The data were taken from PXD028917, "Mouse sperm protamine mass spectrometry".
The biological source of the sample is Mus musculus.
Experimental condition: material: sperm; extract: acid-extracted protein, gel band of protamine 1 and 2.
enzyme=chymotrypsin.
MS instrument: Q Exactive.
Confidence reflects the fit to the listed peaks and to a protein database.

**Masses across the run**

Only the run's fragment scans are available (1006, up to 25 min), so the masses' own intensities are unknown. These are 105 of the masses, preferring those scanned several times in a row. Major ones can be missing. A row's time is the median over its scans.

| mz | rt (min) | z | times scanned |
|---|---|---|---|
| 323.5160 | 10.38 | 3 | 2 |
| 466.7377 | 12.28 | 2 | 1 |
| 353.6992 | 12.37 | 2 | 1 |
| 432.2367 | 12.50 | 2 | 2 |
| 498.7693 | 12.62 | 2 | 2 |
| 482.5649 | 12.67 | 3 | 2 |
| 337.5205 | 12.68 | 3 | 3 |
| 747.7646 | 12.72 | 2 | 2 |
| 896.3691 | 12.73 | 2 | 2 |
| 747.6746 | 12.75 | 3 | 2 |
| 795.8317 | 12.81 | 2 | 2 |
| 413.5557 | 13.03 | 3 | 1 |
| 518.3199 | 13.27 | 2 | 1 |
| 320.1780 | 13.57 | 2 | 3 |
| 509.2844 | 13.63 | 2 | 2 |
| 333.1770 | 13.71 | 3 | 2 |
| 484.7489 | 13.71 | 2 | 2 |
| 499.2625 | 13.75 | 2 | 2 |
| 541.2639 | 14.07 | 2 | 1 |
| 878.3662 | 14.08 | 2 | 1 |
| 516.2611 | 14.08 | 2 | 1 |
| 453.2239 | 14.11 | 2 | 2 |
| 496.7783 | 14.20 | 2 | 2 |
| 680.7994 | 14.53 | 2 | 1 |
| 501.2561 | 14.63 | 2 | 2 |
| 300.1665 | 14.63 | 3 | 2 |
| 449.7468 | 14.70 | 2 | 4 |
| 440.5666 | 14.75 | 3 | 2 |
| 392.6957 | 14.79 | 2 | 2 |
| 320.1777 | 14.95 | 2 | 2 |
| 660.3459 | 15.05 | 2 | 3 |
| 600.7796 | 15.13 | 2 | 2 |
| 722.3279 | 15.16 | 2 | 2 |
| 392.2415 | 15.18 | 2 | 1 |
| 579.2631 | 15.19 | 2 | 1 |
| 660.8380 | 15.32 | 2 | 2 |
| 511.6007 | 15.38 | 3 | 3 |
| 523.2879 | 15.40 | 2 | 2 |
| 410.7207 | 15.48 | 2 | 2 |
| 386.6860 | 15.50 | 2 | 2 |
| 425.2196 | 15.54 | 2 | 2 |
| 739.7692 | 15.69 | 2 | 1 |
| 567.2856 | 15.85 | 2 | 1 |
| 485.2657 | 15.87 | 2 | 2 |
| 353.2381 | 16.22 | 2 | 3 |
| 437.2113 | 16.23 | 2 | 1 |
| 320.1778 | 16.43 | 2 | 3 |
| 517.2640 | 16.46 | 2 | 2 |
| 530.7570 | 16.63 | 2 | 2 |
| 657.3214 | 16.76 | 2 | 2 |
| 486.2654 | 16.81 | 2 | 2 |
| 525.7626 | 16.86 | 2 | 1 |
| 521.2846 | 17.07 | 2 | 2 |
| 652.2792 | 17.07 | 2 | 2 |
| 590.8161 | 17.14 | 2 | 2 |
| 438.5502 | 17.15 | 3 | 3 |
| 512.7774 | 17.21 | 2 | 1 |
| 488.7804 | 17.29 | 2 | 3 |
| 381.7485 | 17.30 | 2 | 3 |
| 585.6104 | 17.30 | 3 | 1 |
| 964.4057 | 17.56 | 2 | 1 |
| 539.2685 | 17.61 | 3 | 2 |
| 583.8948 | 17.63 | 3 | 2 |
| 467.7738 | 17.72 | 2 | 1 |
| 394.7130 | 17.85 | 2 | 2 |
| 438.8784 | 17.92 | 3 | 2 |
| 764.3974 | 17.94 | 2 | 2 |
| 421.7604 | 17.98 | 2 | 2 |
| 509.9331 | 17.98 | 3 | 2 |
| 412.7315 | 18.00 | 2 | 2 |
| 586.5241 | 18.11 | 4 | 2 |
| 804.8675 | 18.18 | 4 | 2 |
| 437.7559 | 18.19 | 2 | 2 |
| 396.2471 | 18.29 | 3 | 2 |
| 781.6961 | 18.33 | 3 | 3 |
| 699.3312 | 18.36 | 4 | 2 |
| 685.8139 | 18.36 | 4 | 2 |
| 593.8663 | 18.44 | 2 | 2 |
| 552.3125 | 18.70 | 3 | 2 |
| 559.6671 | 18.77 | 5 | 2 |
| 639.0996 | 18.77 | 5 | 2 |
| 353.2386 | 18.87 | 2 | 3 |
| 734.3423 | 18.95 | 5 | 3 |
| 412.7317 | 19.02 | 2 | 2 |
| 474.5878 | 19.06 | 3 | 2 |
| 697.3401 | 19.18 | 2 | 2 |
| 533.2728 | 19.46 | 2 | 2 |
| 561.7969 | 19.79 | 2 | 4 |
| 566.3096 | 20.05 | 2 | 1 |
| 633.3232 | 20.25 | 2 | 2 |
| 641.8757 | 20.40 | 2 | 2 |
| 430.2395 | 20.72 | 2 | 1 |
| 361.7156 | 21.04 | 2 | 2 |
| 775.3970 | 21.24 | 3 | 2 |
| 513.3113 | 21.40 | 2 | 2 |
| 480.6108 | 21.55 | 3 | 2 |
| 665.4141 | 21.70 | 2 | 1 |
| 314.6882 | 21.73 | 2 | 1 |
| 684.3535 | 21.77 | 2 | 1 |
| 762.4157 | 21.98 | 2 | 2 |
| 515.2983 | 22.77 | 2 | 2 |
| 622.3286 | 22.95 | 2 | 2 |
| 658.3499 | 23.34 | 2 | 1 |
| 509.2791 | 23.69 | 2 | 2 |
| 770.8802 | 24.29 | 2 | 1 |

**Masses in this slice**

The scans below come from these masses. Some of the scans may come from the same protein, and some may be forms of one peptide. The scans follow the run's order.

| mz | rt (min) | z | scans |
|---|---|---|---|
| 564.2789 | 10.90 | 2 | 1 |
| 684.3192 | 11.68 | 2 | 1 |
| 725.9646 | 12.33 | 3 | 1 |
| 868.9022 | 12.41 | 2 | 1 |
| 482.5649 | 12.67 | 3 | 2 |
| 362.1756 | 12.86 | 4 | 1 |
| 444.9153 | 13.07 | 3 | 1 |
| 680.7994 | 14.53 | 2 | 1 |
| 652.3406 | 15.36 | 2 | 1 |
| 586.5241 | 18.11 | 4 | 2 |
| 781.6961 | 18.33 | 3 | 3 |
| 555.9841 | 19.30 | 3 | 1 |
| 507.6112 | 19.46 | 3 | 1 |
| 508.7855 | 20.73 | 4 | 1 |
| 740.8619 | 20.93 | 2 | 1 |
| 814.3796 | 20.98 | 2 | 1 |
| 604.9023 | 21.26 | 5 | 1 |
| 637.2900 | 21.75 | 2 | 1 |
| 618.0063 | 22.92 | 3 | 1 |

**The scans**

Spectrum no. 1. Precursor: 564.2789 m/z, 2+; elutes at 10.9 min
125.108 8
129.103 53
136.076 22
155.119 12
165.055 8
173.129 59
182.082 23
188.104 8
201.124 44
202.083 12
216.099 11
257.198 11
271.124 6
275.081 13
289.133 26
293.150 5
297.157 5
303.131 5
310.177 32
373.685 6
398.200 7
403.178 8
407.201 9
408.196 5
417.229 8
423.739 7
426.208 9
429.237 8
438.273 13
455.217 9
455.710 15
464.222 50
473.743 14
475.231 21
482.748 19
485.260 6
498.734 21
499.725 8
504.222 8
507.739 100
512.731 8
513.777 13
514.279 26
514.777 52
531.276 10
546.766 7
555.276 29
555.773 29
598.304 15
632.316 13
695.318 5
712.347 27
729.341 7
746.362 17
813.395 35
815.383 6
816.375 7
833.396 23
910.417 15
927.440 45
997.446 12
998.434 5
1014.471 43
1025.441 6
Peak identities: 507.739: y8²⁺ | 173.129: a2 | 464.222: y7²⁺ | 927.440: y7 | 201.124: b2 | 1014.471: y8 | 813.395: y6 | 310.177: y2 | 555.773: p-NH3²⁺ | 555.276: p-H2O²⁺ | 712.347: y5 | 289.133: internal-C(cam)K | 182.082: y1 | 136.076: imm Y | 498.734: y8-H2O²⁺ | 598.304: y4 | 910.417: y7-NH3 | 455.710: y7-NH3²⁺ | 473.743: b8²⁺ | 438.273: y3 | 275.081: internal-NC(cam) | 202.083: internal-SN | 997.446: y8-NH3 | 216.099: internal-NT | 257.198: internal-KK | 531.276: internal-NC(cam)KK | 407.201: y6²⁺ | 455.217: y7-H2O²⁺ | 188.104: internal-NT-CO | 403.178: internal-NC(cam)K | 504.222: internal-TNC(cam)K | 417.229: internal-C(cam)KK | 398.200: b4-H2O | 303.131: internal-SNT | 695.318: y5-NH3 | 293.150: y2-NH3 | 297.157: b3-H2O
Shortlist:
#1 LSNTNC(cam)KKY, 99%
Source protein: Chymotrypsinogen A (P00766, Bos taurus), a common contaminant

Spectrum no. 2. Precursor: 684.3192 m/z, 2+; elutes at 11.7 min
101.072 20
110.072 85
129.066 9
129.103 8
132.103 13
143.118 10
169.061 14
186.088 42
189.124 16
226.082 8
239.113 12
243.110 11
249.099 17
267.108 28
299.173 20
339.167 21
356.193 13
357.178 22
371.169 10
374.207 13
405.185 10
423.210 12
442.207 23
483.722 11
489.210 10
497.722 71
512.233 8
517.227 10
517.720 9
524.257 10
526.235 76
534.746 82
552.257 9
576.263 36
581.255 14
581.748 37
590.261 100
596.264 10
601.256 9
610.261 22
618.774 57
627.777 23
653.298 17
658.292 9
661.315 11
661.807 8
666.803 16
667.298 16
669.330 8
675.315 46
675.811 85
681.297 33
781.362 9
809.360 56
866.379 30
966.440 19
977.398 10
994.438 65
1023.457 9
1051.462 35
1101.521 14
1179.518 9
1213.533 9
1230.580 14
Peak identities: 590.261: b10²⁺ | 675.811: p-NH3²⁺ | 110.072: imm H | 526.235: b9²⁺ | 497.722: b8²⁺ | 994.438: b8 | 618.774: b11²⁺ | 809.360: b6 | 675.315: p-H2O²⁺ | 186.088: internal-QG | 581.748: b10-NH3²⁺ | 1051.462: b9 | 681.297: b5 | 866.379: b7 | 267.108: b2 | 610.261: b11-NH3²⁺ | 357.178: y4-NH3 | 299.173: y3-H2O | 101.072: imm Q | 966.440: a8 | 249.099: b2-H2O | 189.124: y2 | 1230.580: y11 | 581.255: b10-H2O²⁺ | 1101.521: y10 | 374.207: y4 | 356.193: y4-H2O | 132.103: y1 | 423.210: b3 | 239.113: a2 | 243.110: internal-GQG | 977.398: b8-NH3 | 489.210: b8-NH3²⁺ | 517.227: b9-H2O²⁺ | 524.257: a4 | 371.169: internal-QGQG | 405.185: b6²⁺ | 1213.533: y11-NH3 | 781.362: a6 | 1179.518: b10 | 517.720: b9-NH3²⁺ | 552.257: b4
Shortlist:
#1 HEREEQGQGQGL, 99%
Source protein: Protamine-2 (Prm2, P07978)

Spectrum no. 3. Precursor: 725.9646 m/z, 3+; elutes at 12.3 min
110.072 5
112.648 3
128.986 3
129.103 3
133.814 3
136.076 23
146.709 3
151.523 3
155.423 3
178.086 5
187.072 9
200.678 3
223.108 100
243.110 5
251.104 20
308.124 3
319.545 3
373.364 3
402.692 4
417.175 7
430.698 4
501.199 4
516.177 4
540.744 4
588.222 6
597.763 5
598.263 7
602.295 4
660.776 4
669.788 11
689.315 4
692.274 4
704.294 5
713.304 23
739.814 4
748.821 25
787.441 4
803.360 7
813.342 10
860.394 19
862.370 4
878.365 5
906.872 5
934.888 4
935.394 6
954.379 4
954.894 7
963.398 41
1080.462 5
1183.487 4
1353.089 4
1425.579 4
Peak identities: 223.108: a2 | 963.398: y23²⁺ | 748.821: y18²⁺ | 713.304: y17²⁺ | 136.076: imm Y | 251.104: b2 | 860.394: y10 | 669.788: y16²⁺ | 813.342: y19²⁺ | 187.072: internal-GE | 417.175: y4 | 803.360: y9 | 954.894: y23-NH3²⁺ | 598.263: y14²⁺ isotope | 935.394: y22²⁺ isotope | 704.294: y17-H2O²⁺ | 110.072: imm H | 1080.462: y12 | 243.110: y2 | 597.763: y14²⁺ | 954.379: y23-H2O²⁺ | 430.698: y10²⁺ | 689.315: y7 | 540.744: y12²⁺ | 1425.579: y17 | 739.814: y18-H2O²⁺ | 934.888: y22²⁺ | 602.295: y6 | 660.776: y16-H2O²⁺ | 308.124: b3
Shortlist:
#1 SYGGGEEASGSGGGYGGGSGKSSHS, 90%
Source protein: Keratin, type I cytoskeletal 9 (KRT9, P35527, Homo sapiens) (or a close relative), a common contaminant

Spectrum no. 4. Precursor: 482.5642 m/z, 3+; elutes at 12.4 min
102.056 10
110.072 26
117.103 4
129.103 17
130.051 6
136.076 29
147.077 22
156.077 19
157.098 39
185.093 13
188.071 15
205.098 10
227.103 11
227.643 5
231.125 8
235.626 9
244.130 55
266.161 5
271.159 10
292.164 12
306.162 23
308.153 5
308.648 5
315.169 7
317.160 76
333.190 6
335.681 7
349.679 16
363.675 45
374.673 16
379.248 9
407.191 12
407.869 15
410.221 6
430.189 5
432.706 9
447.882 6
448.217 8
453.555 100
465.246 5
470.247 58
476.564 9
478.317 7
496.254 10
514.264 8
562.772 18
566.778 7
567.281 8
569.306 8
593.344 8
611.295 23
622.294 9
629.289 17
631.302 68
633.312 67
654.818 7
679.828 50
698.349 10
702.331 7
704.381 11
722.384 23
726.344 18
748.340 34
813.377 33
Peak identities: 453.555: y11³⁺ | 317.160: y5²⁺ | 631.302: y10²⁺ | 633.312: y5 | 470.247: y4 | 679.828: y11²⁺ | 157.098: a2 | 748.340: y6 | 813.377: b7 | 136.076: imm Y | 110.072: imm H | 156.077: y1 | 726.344: internal-PERVED | 374.673: y6²⁺ | 349.679: b6²⁺ | 185.093: b2 | 407.191: b7²⁺ | 227.103: internal-PE | 698.349: b6 | 102.056: imm E | 476.564: p-H2O³⁺ | 622.294: y10-H2O²⁺ | 569.306: b5 | 514.264: internal-ERVE | 567.281: y9²⁺ isotope | 566.778: y9²⁺ | 430.189: y7-H2O²⁺ | 308.648: y5-NH3²⁺ | 308.153: y5-H2O²⁺
Shortlist:
#1 SPERVEDYGRTH, 99%
Source protein: Protamine-2 (Prm2, P07978)

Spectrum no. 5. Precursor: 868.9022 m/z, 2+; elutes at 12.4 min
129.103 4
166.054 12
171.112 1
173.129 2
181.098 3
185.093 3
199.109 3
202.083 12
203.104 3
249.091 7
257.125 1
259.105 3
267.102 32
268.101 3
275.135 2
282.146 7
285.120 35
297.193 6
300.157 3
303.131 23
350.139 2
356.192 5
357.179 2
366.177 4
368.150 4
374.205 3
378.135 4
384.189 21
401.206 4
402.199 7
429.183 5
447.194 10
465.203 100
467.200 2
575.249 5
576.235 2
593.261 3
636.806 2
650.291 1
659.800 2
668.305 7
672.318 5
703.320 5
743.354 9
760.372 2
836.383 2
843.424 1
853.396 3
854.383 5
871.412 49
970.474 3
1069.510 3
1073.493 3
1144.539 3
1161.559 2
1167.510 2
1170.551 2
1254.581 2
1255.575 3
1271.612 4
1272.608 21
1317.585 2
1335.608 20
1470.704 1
Peak identities: 465.203: y4 | 285.120: b3-H2O | 267.102: y2 | 303.131: b3 | 1272.608: b12 | 384.189: b4-H2O | 1335.608: y12 | 166.054: y1 | 202.083: b2 | 447.194: y4-H2O | 282.146: internal-PTT-H2O | 668.305: y12²⁺ | 402.199: b4 | 249.091: y2-H2O | 297.193: internal-PAK | 575.249: y5-H2O | 672.318: internal-PAKSC(cam)Q | 368.150: y3 | 401.206: y4-CH4SO | 1271.612: y12-CH4SO | 181.098: internal-PT-H2O | 1144.539: b11 | 203.104: y2-CH4SO | 1255.575: b12-NH3 | 300.157: internal-PTT | 593.261: y5 | 199.109: internal-PT | 374.205: a4 | 350.139: y3-H2O | 275.135: a3 | 659.800: y12-NH3²⁺ | 1317.585: y12-H2O | 576.235: y5-NH3 | 636.806: b12²⁺ | 1167.510: y10 | 1470.704: b14 | 171.112: internal-PT-CO
Shortlist:
#1 SNTVPAKSC(cam)QAQPTTM(ox), 99%
Source protein: Kappa-casein (CSN3, P02668, Bos taurus), a common contaminant

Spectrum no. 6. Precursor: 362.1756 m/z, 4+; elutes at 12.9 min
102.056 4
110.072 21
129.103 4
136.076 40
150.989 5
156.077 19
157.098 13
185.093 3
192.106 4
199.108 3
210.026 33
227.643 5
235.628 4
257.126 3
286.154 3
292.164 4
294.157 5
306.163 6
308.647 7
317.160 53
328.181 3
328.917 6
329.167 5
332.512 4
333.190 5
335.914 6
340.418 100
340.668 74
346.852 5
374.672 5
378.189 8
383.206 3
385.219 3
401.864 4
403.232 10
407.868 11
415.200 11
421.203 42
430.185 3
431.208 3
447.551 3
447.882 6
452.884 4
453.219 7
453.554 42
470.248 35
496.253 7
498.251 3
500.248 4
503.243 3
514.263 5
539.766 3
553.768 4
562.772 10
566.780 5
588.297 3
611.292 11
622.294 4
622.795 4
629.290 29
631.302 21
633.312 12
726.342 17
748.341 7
Same neutral mass as scan 4, at another charge and at about the same time. Recurring here: scan 4's y4, y5, y5²⁺, y6, y6²⁺, y9²⁺, y10²⁺ and y11³⁺.
Peak identities: 340.418: y11⁴⁺ | 340.668: y11⁴⁺ isotope | 317.160: y5²⁺ | 421.203: y10³⁺ | 453.554: y11³⁺ | 136.076: imm Y | 470.248: y4 | 631.302: y10²⁺ | 110.072: imm H | 156.077: y1 | 726.342: internal-PERVED | 157.098: a2 | 633.312: y5 | 378.189: y9³⁺ | 748.341: y6 | 308.647: y5-NH3²⁺ | 453.219: y4-NH3 | 374.672: y6²⁺ | 566.780: y9²⁺ | 514.263: internal-ERVE | 622.795: y10-H2O²⁺ isotope | 500.248: internal-RVED | 102.056: imm E | 622.294: y10-H2O²⁺ | 235.628: y4²⁺ | 430.185: y7-H2O²⁺ | 257.126: y2 | 286.154: internal-ER | 383.206: internal-PER | 185.093: b2 | 385.219: internal-ERV
Shortlist:
#1 SPERVEDYGRTH, 99%
Source protein: Protamine-2 (Prm2, P07978)

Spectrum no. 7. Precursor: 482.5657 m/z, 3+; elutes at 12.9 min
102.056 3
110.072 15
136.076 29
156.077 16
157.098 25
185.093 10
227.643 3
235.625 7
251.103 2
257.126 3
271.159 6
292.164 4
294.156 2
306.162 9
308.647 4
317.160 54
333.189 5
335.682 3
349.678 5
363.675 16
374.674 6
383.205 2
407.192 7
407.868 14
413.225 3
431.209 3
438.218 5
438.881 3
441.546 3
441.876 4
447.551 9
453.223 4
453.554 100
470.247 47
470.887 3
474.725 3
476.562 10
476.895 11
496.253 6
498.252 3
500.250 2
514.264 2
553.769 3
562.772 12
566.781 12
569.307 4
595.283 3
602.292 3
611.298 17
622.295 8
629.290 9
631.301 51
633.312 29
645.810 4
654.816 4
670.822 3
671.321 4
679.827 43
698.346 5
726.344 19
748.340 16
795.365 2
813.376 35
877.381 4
The same neutral mass as scan 6, at another charge and at about the same time. The peaks in common include that scan's y4, y5, y5²⁺, y6, y6²⁺, y9²⁺, y10²⁺ and y11³⁺.
Peak identities: 453.554: y11³⁺ | 317.160: y5²⁺ | 631.301: y10²⁺ | 470.247: y4 | 679.827: y11²⁺ | 813.376: b7 | 633.312: y5 | 136.076: imm Y | 157.098: a2 | 726.344: internal-PERVED | 748.340: y6 | 156.077: y1 | 110.072: imm H | 566.781: y9²⁺ | 476.895: p-NH3³⁺ | 185.093: b2 | 476.562: p-H2O³⁺ | 622.295: y10-H2O²⁺ | 235.625: b4²⁺ | 407.192: b7²⁺ | 374.674: y6²⁺ | 349.678: b6²⁺ | 698.346: b6 | 569.307: b5 | 877.381: y7 | 308.647: y5-NH3²⁺ | 453.223: y4-NH3 | 671.321: y11-NH3²⁺ | 645.810: b11²⁺ | 257.126: y2 | 102.056: imm E | 670.822: y11-H2O²⁺ | 595.283: b10²⁺ | 413.225: y3 | 795.365: b7-H2O | 500.250: internal-RVED | 514.264: internal-ERVE | 383.205: internal-PER
Shortlist:
#1 SPERVEDYGRTH, 99%
Source protein: Protamine-2 (Prm2, P07978)

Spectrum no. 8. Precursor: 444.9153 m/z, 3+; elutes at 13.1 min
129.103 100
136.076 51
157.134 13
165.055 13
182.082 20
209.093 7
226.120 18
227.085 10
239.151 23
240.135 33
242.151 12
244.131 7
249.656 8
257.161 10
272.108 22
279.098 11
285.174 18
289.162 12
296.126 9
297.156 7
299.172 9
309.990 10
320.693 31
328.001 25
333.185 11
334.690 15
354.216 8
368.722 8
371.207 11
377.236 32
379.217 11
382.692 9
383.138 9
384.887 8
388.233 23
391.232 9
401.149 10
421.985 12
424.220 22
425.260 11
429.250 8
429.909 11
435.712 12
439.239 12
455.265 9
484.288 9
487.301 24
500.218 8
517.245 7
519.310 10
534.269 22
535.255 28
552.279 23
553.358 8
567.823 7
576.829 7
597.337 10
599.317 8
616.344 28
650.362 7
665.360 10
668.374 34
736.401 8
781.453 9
Peak identities: 136.076: imm Y | 668.374: b7 | 240.135: internal-PAA | 535.255: y4-NH3 | 552.279: y4 | 424.220: y3 | 534.269: y4-H2O | 182.082: y1 | 226.120: b2-H2O | 334.690: b7²⁺ | 439.239: p-NH3³⁺ | 371.207: internal-QKN | 333.185: y5²⁺ | 279.098: y2-NH3 | 665.360: y5 | 519.310: b10²⁺ | 597.337: b6 | 296.126: y2 | 484.288: internal-IQKN | 391.232: b8²⁺ | 781.453: b8 | 455.265: b9²⁺ | 299.172: b6²⁺ | 429.250: b4 | 736.401: y6 | 354.216: b3-H2O | 650.362: b7-H2O | 244.131: b2 | 567.823: b11-NH3²⁺ | 297.156: internal-GPAA
Shortlist:
#1 DKKGPAAIQKNY, 99%
Source protein: Keratin, type I cytoskeletal 9 (KRT9, P35527, Homo sapiens) (or a close relative), a common contaminant

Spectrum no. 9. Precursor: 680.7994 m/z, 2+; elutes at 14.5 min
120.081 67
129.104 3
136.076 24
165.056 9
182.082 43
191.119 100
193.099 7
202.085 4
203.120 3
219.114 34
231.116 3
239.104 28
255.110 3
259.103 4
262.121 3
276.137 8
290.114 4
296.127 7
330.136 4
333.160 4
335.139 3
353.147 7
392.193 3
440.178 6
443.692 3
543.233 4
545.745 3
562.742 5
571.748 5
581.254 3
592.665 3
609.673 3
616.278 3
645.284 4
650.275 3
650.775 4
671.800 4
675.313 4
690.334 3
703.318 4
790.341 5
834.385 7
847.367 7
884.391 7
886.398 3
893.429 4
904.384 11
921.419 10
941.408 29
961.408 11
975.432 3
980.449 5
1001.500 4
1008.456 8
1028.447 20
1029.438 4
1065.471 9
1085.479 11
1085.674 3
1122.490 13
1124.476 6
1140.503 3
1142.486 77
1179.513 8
Peak identities: 191.119: a2 | 1142.486: y14 | 120.081: imm F | 182.082: y1 | 219.114: b2 | 941.408: y11 | 239.104: y2 | 136.076: imm Y | 1028.447: y12 | 1122.490: b14 | 1085.479: y13 | 904.384: b11-NH3 | 921.419: b11 | 1065.471: b13 | 1179.513: b15 | 276.137: b3 | 1008.456: b12 | 834.385: b10 | 296.127: y3 | 353.147: y4 | 884.391: y10 | 1124.476: y14-H2O | 440.178: y5 | 571.748: y14²⁺ | 562.742: y14-H2O²⁺ | 645.284: y15²⁺ | 671.800: p-H2O²⁺ | 202.085: internal-GGS | 543.233: y13²⁺ | 893.429: a11 | 333.160: b4 | 259.103: internal-GGSG | 262.121: internal-FGG | 335.139: y4-H2O | 690.334: b8 | 581.254: b15-H2O²⁺
Shortlist:
#1 AFGGSGGRGSSSGGGY, 99%
Source protein: Keratin, type II cytoskeletal 2 epidermal (KRT2, P35908, Homo sapiens) (or a close relative), a common contaminant

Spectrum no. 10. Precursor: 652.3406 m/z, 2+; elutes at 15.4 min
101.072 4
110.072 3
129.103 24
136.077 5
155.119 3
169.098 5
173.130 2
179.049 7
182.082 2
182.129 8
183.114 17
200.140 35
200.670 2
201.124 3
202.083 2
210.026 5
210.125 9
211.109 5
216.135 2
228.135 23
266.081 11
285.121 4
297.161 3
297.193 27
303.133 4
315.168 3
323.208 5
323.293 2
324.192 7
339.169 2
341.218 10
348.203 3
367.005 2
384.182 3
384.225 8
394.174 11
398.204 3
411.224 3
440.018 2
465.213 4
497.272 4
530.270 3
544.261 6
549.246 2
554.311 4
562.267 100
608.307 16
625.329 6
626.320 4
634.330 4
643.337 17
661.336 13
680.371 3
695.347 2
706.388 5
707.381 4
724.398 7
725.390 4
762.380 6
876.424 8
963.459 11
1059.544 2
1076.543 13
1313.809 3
Peak identities: 562.267: y5 | 200.140: a2 | 297.193: internal-PAK | 228.135: b2 | 183.114: internal-LS-H2O | 643.337: b6 | 661.336: y6 | 1076.543: y10 | 963.459: y9 | 394.174: y3 | 266.081: y2 | 341.218: b3 | 210.125: b2-H2O | 384.225: internal-PAKS | 876.424: y8 | 724.398: b7-H2O | 324.192: b3-NH3 | 179.049: y1 | 625.329: b6-H2O | 762.380: y7 | 544.261: y5-H2O | 211.109: b2-NH3 | 323.208: b3-H2O | 169.098: internal-PA | 285.121: internal-SNT-H2O | 101.072: a1 | 725.390: b7-NH3 | 303.133: internal-SNT | 465.213: y4 | 626.320: b6-NH3 | 554.311: b11-H2O²⁺ | 411.224: b4-NH3 | 201.124: internal-LS | 315.168: internal-LSN | 216.135: internal-KS | 173.130: internal-LS-CO | 202.083: internal-SN
Shortlist:
#1 QVLSNTVPAKSC(cam), 99%
Source protein: Kappa-casein (CSN3, P02668, Bos taurus), a common contaminant

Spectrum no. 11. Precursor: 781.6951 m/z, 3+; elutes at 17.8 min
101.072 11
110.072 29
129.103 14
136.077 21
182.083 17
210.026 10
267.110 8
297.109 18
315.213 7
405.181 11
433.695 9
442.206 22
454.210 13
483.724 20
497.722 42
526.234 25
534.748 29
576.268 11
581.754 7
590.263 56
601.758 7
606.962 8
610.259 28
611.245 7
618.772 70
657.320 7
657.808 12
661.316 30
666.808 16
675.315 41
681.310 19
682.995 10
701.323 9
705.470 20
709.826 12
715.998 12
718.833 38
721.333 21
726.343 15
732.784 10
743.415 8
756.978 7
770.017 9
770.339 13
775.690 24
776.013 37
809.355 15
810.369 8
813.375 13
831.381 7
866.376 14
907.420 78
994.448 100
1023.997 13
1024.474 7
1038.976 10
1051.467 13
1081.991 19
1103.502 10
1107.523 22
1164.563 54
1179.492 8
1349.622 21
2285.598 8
Against scan 2, the neutral mass is about 975.44 Da heavier. Shared peaks include that scan's b6²⁺, b7, b8, b8²⁺, b9, b9²⁺, b10²⁺ and b11²⁺. Moved by the same mass: that scan's y1 to 1107.523 (y9 here), y2 to 1164.563 (y10 here).
Peak identities: 994.448: b8 | 907.420: y7 | 618.772: b11²⁺ | 590.263: b10²⁺ | 1164.563: y10 | 497.722: b8²⁺ | 675.315: b12²⁺ | 718.833: b13²⁺ | 776.013: p-NH3³⁺ | 110.072: imm H | 610.259: b11-NH3²⁺ | 526.234: b9²⁺ | 775.690: p-H2O³⁺ | 1107.523: y9 | 136.077: imm Y | 1349.622: b12 | 681.310: y5 | 297.109: y2 | 182.083: y1 | 666.808: b12-NH3²⁺ | 726.343: internal-PERVED | 809.355: b6 | 866.376: b7 | 1023.997: b18²⁺ | 1051.467: b9 | 454.210: y7²⁺ | 709.826: b13-H2O²⁺ | 101.072: imm Q | 405.181: b6²⁺ | 1038.976: y18²⁺ | 1103.502: y19²⁺ | 433.695: b7²⁺ | 267.110: b2 | 810.369: y6 | 581.754: b10-NH3²⁺
Shortlist:
#1 HEREEQGQGQGLSPERVEDY, 99%
Source protein: Protamine-2 (Prm2, P07978)

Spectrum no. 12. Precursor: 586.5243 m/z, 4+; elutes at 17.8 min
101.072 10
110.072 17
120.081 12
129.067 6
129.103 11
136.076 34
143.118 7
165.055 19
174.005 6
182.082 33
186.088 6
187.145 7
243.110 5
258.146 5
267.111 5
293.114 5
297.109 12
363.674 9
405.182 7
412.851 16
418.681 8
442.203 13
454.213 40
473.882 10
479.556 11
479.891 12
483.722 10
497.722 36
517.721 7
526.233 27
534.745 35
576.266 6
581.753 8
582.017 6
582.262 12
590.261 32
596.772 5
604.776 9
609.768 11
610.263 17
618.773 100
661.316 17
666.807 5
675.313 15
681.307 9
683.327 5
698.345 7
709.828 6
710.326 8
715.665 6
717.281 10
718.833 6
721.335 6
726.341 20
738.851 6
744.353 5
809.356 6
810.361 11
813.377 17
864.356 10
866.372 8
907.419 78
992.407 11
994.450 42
The same neutral mass as scan 11, in a different charge state and at about the same time. The peaks in common include that scan's b11²⁺, b12²⁺, b13²⁺, y1, y2, y6, y7 and y7²⁺.
Peak identities: 618.773: b11²⁺ | 907.419: y7 | 454.213: y7²⁺ | 497.722: b8²⁺ | 136.076: imm Y | 182.082: y1 | 590.261: b10²⁺ | 526.233: b9²⁺ | 726.341: internal-PERVED | 110.072: imm H | 610.263: b11-NH3²⁺ | 412.851: b11³⁺ | 675.313: b12²⁺ | 297.109: y2 | 479.891: b13³⁺ isotope | 582.262: p-NH3⁴⁺ | 810.361: y6 | 479.556: b13³⁺ | 609.768: b11-H2O²⁺ | 101.072: imm Q | 581.753: b10-NH3²⁺ | 866.372: b7 | 710.326: b13-H2O²⁺ isotope | 405.182: b6²⁺ | 517.721: b9-NH3²⁺ | 582.017: p-H2O⁴⁺ | 809.356: b6 | 718.833: b13²⁺ | 186.088: internal-QG | 709.828: b13-H2O²⁺ | 721.335: b19³⁺ | 258.146: internal-GLS | 267.111: b2 | 666.807: b12-NH3²⁺ | 243.110: internal-GQG
Shortlist:
#1 HEREEQGQGQGLSPERVEDY, 99%
Source protein: Protamine-2 (Prm2, P07978)

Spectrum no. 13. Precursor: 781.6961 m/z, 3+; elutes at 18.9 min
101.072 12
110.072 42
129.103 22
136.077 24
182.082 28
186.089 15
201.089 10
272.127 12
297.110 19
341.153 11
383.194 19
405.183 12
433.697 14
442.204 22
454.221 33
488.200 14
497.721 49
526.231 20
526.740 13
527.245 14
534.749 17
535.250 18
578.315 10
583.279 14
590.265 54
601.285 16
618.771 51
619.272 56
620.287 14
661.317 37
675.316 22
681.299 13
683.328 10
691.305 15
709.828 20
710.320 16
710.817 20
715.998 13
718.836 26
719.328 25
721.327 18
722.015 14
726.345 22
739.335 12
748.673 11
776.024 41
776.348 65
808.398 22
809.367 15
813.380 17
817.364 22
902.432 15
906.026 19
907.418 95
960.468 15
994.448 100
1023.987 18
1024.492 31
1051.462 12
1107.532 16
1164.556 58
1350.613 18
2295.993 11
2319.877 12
Same neutral mass as scan 12, in a different charge state. Shared peaks include that scan's b10²⁺, b11²⁺, b12²⁺, b13²⁺, y1, y2, y7 and y7²⁺.
Peak identities: 994.448: b8 | 907.418: y7 | 1164.556: y10 | 619.272: b11²⁺ isotope | 590.265: b10²⁺ | 618.771: b11²⁺ | 497.721: b8²⁺ | 110.072: imm H | 776.024: p-NH3³⁺ | 454.221: y7²⁺ | 1024.492: b18²⁺ isotope | 182.082: y1 | 718.836: b13²⁺ | 136.077: imm Y | 726.345: internal-PERVED | 675.316: b12²⁺ | 710.817: b13-NH3²⁺ isotope | 709.828: b13-H2O²⁺ | 526.231: b9²⁺ | 297.110: y2 | 1023.987: b18²⁺ | 710.320: b13-NH3²⁺ | 1107.532: y9 | 186.089: internal-QG | 809.367: b6 | 433.697: b7²⁺ | 681.299: b5 | 1051.462: b9 | 101.072: imm Q | 405.183: b6²⁺ | 341.153: b5²⁺
Shortlist:
#1 HEREEQGQGQGLSPERVEDY, 99%
Source protein: Protamine-2 (Prm2, P07978)

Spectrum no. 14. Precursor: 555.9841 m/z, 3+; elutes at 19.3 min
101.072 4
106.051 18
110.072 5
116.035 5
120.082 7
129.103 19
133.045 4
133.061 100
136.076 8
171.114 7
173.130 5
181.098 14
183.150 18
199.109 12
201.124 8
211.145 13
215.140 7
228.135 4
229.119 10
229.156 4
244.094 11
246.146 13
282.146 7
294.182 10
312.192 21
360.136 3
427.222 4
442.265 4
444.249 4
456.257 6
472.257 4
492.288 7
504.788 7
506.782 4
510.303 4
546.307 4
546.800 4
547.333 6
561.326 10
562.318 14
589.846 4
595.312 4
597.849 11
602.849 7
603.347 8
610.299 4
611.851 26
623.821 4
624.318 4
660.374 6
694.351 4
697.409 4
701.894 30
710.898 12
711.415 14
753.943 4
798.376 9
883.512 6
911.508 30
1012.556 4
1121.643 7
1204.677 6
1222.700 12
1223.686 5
Peak identities: 133.061: y1 | 911.508: b8 | 701.894: b13-H2O²⁺ | 611.851: b11²⁺ | 312.192: internal-PIT | 183.150: internal-PI-CO | 181.098: internal-TP-H2O | 246.146: y2 | 211.145: internal-PI | 199.109: internal-TP | 1222.700: b11 | 710.898: b13²⁺ | 244.094: b2 | 294.182: internal-PIT-H2O | 229.119: y2-NH3 | 561.326: b10²⁺ | 603.347: b11-H2O²⁺ isotope | 602.849: b11-H2O²⁺ | 504.788: b9²⁺ | 171.114: internal-AV | 1121.643: b10 | 215.140: internal-IT | 883.512: a8 | 1204.677: b11-H2O | 660.374: b12²⁺ | 456.257: b8²⁺ | 116.035: y1-NH3 | 427.222: y4-NH3 | 228.135: y2-H2O | 101.072: imm Q | 444.249: y4
Shortlist:
#1 DQVKRNAVPITPTLN, 99%
Source protein: Alpha-S2-casein (CSN1S2, P02663, Bos taurus), a common contaminant

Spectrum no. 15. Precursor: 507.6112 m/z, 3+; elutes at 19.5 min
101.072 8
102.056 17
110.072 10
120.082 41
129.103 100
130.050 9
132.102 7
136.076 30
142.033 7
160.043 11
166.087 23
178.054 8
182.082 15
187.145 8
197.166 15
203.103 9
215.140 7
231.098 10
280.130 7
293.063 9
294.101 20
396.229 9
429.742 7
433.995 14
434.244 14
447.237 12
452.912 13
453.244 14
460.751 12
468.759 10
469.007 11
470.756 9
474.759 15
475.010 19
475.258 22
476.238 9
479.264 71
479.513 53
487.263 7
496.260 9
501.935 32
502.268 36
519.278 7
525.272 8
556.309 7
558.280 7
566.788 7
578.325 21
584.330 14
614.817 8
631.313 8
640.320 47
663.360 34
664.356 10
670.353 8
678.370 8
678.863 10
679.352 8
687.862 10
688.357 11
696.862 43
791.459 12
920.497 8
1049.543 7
Peak identities: 640.320: y10²⁺ | 696.862: y11²⁺ | 120.082: imm F | 502.268: p-NH3³⁺ isotope | 663.360: y5 | 501.935: p-NH3³⁺ | 166.087: y1 | 102.056: imm E | 791.459: y6 | 460.751: y7²⁺ | 687.862: y11-H2O²⁺ | 396.229: y6²⁺ | 920.497: y7 | 525.272: y8²⁺ | 678.370: b11²⁺ | 631.313: y10-H2O²⁺ | 1049.543: y8 | 280.130: y2
Shortlist:
#1 KLTEEEKNRLNF, 99%
Source protein: Alpha-S2-casein (CSN1S2, P02663, Bos taurus), a common contaminant

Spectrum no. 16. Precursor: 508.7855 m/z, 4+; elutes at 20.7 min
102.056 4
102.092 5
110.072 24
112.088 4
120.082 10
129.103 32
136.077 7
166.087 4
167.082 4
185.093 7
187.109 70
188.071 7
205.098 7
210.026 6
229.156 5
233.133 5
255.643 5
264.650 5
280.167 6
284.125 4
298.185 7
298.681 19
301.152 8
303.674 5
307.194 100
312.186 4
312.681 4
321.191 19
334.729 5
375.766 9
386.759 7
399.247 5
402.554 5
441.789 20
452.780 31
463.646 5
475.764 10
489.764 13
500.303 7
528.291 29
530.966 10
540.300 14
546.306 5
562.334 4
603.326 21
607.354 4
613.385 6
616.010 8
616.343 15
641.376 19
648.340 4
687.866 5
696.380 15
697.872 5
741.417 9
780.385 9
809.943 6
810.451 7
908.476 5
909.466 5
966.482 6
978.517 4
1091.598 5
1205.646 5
Peak identities: 187.109: y2 | 528.291: b4 | 110.072: imm H | 641.376: b5 | 321.191: b5²⁺ | 696.380: y14²⁺ | 616.343: b17³⁺ isotope | 540.300: b15³⁺ | 120.082: imm F | 741.417: b14²⁺ | 616.010: b17³⁺ | 301.152: y3 | 810.451: b15²⁺ isotope | 809.943: b15²⁺ | 966.482: y10 | 264.650: b4²⁺ | 255.643: b4-H2O²⁺ | 687.866: y14-NH3²⁺ | 909.466: y9 | 399.247: b3 | 112.088: imm R-NH3 | 312.186: b5-H2O²⁺ | 284.125: y3-NH3 | 312.681: b5-NH3²⁺ | 102.056: imm E | 562.334: b10²⁺
Shortlist:
#1 RKNEIPSIKGPGFGHINPA, 98%
Source protein: Cilia- and flagella-associated protein 90 (Cfap90, Q9DAR0)

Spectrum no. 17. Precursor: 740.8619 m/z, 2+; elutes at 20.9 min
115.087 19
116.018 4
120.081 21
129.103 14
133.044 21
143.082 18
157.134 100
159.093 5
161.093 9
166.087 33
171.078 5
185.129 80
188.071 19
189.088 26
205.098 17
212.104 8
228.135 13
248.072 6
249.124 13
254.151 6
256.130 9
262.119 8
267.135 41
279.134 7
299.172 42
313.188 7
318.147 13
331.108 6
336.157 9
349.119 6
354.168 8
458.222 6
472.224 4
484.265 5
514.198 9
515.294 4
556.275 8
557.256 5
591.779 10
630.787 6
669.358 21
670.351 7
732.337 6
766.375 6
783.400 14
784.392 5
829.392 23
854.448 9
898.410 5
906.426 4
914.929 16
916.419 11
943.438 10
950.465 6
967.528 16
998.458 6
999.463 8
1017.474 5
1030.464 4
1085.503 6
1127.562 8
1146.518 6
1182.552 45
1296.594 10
Peak identities: 157.134: a2 | 185.129: b2 | 1182.552: y10 | 299.172: b3 | 267.135: y2 | 166.087: y1 | 189.088: internal-ST | 669.358: internal-PSKENL | 133.044: imm C(cam) | 120.081: imm F | 967.528: b9 | 249.124: y2-H2O | 228.135: internal-IN | 591.779: y10²⁺ | 1296.594: y11 | 514.198: y4 | 161.093: internal-ST-CO | 336.157: y3-H2O | 854.448: b8 | 1127.562: b10 | 556.275: internal-PSKEN | 212.104: internal-NP | 354.168: y3 | 313.188: internal-PSK | 248.072: internal-C(cam)S | 349.119: internal-C(cam)ST | 331.108: internal-C(cam)ST-H2O | 998.458: y8 | 1085.503: y9 | 484.265: b9²⁺ | 171.078: internal-ST-H2O
Shortlist:
#1 AINPSKENLC(cam)STF, 99%
Source protein: Alpha-S2-casein (CSN1S2, P02663, Bos taurus), a common contaminant

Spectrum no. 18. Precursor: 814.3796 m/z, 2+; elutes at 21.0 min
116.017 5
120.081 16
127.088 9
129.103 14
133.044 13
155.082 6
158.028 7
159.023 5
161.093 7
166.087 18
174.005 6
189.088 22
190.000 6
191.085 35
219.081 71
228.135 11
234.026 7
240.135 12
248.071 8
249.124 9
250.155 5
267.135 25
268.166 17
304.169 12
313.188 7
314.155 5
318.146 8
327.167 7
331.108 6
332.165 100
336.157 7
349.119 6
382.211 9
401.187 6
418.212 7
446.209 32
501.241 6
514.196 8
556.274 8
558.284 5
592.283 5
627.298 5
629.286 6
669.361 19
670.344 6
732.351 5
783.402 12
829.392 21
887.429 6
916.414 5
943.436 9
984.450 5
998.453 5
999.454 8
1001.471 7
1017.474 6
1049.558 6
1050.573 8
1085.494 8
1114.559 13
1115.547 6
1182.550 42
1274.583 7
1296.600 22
Compared with scan 17, the neutral mass is about 147.04 Da heavier. The peaks in common include scan 17's y1, y2, y4, y8, y9, y10 and y11. Shifted by that mass: scan 17's b2 to 332.165 (b3 here), b3 to 446.209 (b4 here), b8 to 1001.471 (b9 here), b9 to 1114.559 (b10 here), b10 to 1274.583 (b11 here).
Peak identities: 332.165: b3 | 219.081: b2 | 1182.550: y10 | 191.085: a2 | 446.209: b4 | 267.135: y2 | 189.088: internal-ST | 1296.600: y11 | 669.361: internal-PSKENL | 166.087: y1 | 268.166: b3-CH4SO | 120.081: imm F | 133.044: imm C(cam) | 1114.559: b10 | 304.169: a3 | 228.135: internal-IN | 249.124: y2-H2O | 382.211: b4-CH4SO | 514.196: y4 | 1085.494: y9 | 556.274: internal-PSKEN | 248.071: internal-C(cam)S | 1001.471: b9 | 418.212: a4 | 1274.583: b11 | 336.157: y3-H2O | 313.188: internal-PSK | 161.093: internal-ST-CO | 501.241: b9²⁺ | 331.108: internal-C(cam)ST-H2O | 629.286: b11-NH3²⁺ | 349.119: internal-C(cam)ST | 155.082: b2-CH4SO | 887.429: b8 | 732.351: y13-NH3²⁺ | 998.453: y8 | 314.155: b3-H2O | 984.450: b9-NH3
Shortlist:
#1 M(ox)AINPSKENLC(cam)STF, 99%
Source protein: Alpha-S2-casein (CSN1S2, P02663, Bos taurus), a common contaminant

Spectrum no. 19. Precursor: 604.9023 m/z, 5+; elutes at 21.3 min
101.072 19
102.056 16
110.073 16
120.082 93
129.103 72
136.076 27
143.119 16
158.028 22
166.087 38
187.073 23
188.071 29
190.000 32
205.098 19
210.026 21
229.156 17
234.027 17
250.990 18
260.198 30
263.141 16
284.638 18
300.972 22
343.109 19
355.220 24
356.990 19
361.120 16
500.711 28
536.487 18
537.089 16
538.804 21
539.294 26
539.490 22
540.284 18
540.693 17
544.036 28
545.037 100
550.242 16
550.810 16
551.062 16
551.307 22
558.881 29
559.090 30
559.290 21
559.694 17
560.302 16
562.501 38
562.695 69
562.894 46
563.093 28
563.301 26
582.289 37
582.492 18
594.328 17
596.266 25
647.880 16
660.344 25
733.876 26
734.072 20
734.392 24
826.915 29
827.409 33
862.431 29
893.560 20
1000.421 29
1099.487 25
Peak identities: 120.082: imm F | 827.409: y15²⁺ isotope | 260.198: y2 | 862.431: y16²⁺ | 826.915: y15²⁺ | 1000.421: b10 | 500.711: b10²⁺ | 733.876: y13²⁺ | 1099.487: b11 | 660.344: y12²⁺ | 596.266: b6 | 538.804: y10²⁺ | 101.072: imm Q | 594.328: y11-NH3²⁺ | 102.056: imm E | 550.242: b11²⁺ | 110.073: imm H
Shortlist:
#1 AAHC(cam)GVTTSDVVVAGEFDQGSSSEKIQKL, 90%
Source protein: Chymotrypsinogen A (P00766, Bos taurus), a common contaminant

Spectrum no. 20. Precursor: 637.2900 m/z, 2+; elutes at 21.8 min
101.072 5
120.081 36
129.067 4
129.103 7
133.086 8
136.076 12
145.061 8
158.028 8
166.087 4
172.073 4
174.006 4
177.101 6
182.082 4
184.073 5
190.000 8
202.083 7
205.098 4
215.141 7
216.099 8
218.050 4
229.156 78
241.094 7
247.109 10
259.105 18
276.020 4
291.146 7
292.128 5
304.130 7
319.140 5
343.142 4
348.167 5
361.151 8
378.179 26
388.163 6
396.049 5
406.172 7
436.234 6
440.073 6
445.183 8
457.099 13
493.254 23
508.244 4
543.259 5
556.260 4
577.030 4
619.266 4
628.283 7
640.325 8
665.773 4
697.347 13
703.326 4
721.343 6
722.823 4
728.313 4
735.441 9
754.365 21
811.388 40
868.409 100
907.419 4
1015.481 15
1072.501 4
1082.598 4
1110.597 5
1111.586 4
Peak identities: 868.409: y10 | 811.388: y9 | 120.081: imm F | 378.179: a5 | 493.254: y5 | 754.365: y8 | 259.105: b4 | 1015.481: y11 | 697.347: y7 | 445.183: b6-H2O | 640.325: y6 | 145.061: b2 | 202.083: b3 | 241.094: b4-H2O | 406.172: b5 | 628.283: p-H2O²⁺ | 436.234: y4 | 388.163: b5-H2O | 184.073: b3-H2O | 319.140: internal-GGGF | 166.087: y1 | 205.098: internal-GF | 1072.501: y12 | 508.244: y11²⁺ | 172.073: internal-GGG
Shortlist:
#1 SGGGFGGGGFGGGRF, 99%
Source protein: Keratin, type II cytoskeletal 2 epidermal (KRT2, P35908, Homo sapiens) (or a close relative), a common contaminant

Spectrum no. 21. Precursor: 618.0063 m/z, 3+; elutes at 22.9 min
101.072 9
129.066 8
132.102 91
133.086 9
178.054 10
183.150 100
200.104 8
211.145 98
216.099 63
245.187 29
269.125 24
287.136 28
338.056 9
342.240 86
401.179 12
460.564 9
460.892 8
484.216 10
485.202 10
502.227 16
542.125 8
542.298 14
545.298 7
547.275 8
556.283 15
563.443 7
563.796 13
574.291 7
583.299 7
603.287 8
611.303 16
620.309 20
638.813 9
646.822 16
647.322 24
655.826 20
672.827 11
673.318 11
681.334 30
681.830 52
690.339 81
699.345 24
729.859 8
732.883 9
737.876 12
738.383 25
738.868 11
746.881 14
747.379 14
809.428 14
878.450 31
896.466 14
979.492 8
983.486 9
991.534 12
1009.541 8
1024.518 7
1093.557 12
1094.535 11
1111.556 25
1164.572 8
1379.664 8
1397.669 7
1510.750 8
Peak identities: 183.150: internal-LP-CO | 211.145: internal-LP | 132.102: y1 | 342.240: y3 | 690.339: b13-H2O²⁺ | 216.099: b2 | 245.187: y2 | 287.136: b3 | 1111.556: b10 | 699.345: b13²⁺ | 269.125: b3-H2O | 647.322: b12-NH3²⁺ | 655.826: b12²⁺ | 620.309: b11²⁺ | 502.227: b5 | 611.303: b11-H2O²⁺ | 646.822: b12-H2O²⁺ | 556.283: b10²⁺ | 747.379: b14-NH3²⁺ | 746.881: b14-H2O²⁺ | 401.179: b4 | 1094.535: b10-NH3 | 484.216: b5-H2O | 485.202: b5-NH3 | 101.072: imm Q | 983.486: b9 | 547.275: b10-H2O²⁺ | 1379.664: b13-H2O | 200.104: internal-QA
Shortlist:
#1 TNANTPDRLQQASLPLL, 99%
Source protein: Chymotrypsinogen A (P00766, Bos taurus), a common contaminant

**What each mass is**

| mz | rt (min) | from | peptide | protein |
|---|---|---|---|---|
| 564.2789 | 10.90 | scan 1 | LSNTNC(cam)KKY | Chymotrypsinogen A (P00766) of Bos taurus, a contaminant |
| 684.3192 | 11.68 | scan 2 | HEREEQGQGQGL | Prm2 |
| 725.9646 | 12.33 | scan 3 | SYGGGEEASGSGGGYGGGSGKSSHS | KRT9 of Homo sapiens (or a close relative), a contaminant |
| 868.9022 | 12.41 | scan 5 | SNTVPAKSC(cam)QAQPTTM(ox) | CSN3 of Bos taurus, a contaminant |
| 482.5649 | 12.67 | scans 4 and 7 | SPERVEDYGRTH | Prm2 |
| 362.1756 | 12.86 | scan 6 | SPERVEDYGRTH | Prm2 |
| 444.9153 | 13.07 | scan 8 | DKKGPAAIQKNY | KRT9 of Homo sapiens (or a close relative), a contaminant |
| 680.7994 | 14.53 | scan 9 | AFGGSGGRGSSSGGGY | KRT2 of Homo sapiens (or a close relative), a contaminant |
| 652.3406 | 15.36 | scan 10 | QVLSNTVPAKSC(cam) | CSN3 of Bos taurus, a contaminant |
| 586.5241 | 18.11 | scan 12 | HEREEQGQGQGLSPERVEDY | Prm2 |
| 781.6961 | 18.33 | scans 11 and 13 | HEREEQGQGQGLSPERVEDY | Prm2 |
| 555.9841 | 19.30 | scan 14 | DQVKRNAVPITPTLN | CSN1S2 of Bos taurus, a contaminant |
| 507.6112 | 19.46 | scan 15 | KLTEEEKNRLNF | CSN1S2 of Bos taurus, a contaminant |
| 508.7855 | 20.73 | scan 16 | RKNEIPSIKGPGFGHINPA | Cfap90 |
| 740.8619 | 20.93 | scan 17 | AINPSKENLC(cam)STF | CSN1S2 of Bos taurus, a contaminant |
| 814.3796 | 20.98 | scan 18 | M(ox)AINPSKENLC(cam)STF | CSN1S2 of Bos taurus, a contaminant |
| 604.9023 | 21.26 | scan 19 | AAHC(cam)GVTTSDVVVAGEFDQGSSSEKIQKL | Chymotrypsinogen A (P00766) of Bos taurus, a contaminant |
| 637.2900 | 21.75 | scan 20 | SGGGFGGGGFGGGRF | KRT2 of Homo sapiens (or a close relative), a contaminant |
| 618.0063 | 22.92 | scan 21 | TNANTPDRLQQASLPLL | Chymotrypsinogen A (P00766) of Bos taurus, a contaminant |

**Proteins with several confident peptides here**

- Scans 1, 19 and 21: 3 peptides of Chymotrypsinogen A (P00766, Bos taurus), a common contaminant. These scans cover residues 55-83 and 147-171 of its 245 residues.
- Scans 2, 4, 6, 7, 11, 12 and 13: 3 peptides of Protamine-2 (Prm2, P07978). These scans cover residues 21-44 of its 107 residues.
- Scans 3 and 8: 2 peptides of Keratin, type I cytoskeletal 9 (KRT9, P35527, Homo sapiens), a common contaminant. These scans cover residues 190-201 and 599-623 of its 623 residues.
- Scans 5 and 10: 2 peptides of Kappa-casein (CSN3, P02668, Bos taurus), a common contaminant. These scans cover residues 98-116 of its 190 residues.
- Scans 9 and 20: 2 peptides of Keratin, type II cytoskeletal 2 epidermal (KRT2, P35908, Homo sapiens), a common contaminant. These scans cover residues 109-123 and 517-532 of its 639 residues.
- Scans 14, 15, 17 and 18: 4 peptides of Alpha-S2-casein (CSN1S2, P02663, Bos taurus), a common contaminant. These scans cover residues 41-54, 125-139 and 167-178 of its 222 residues.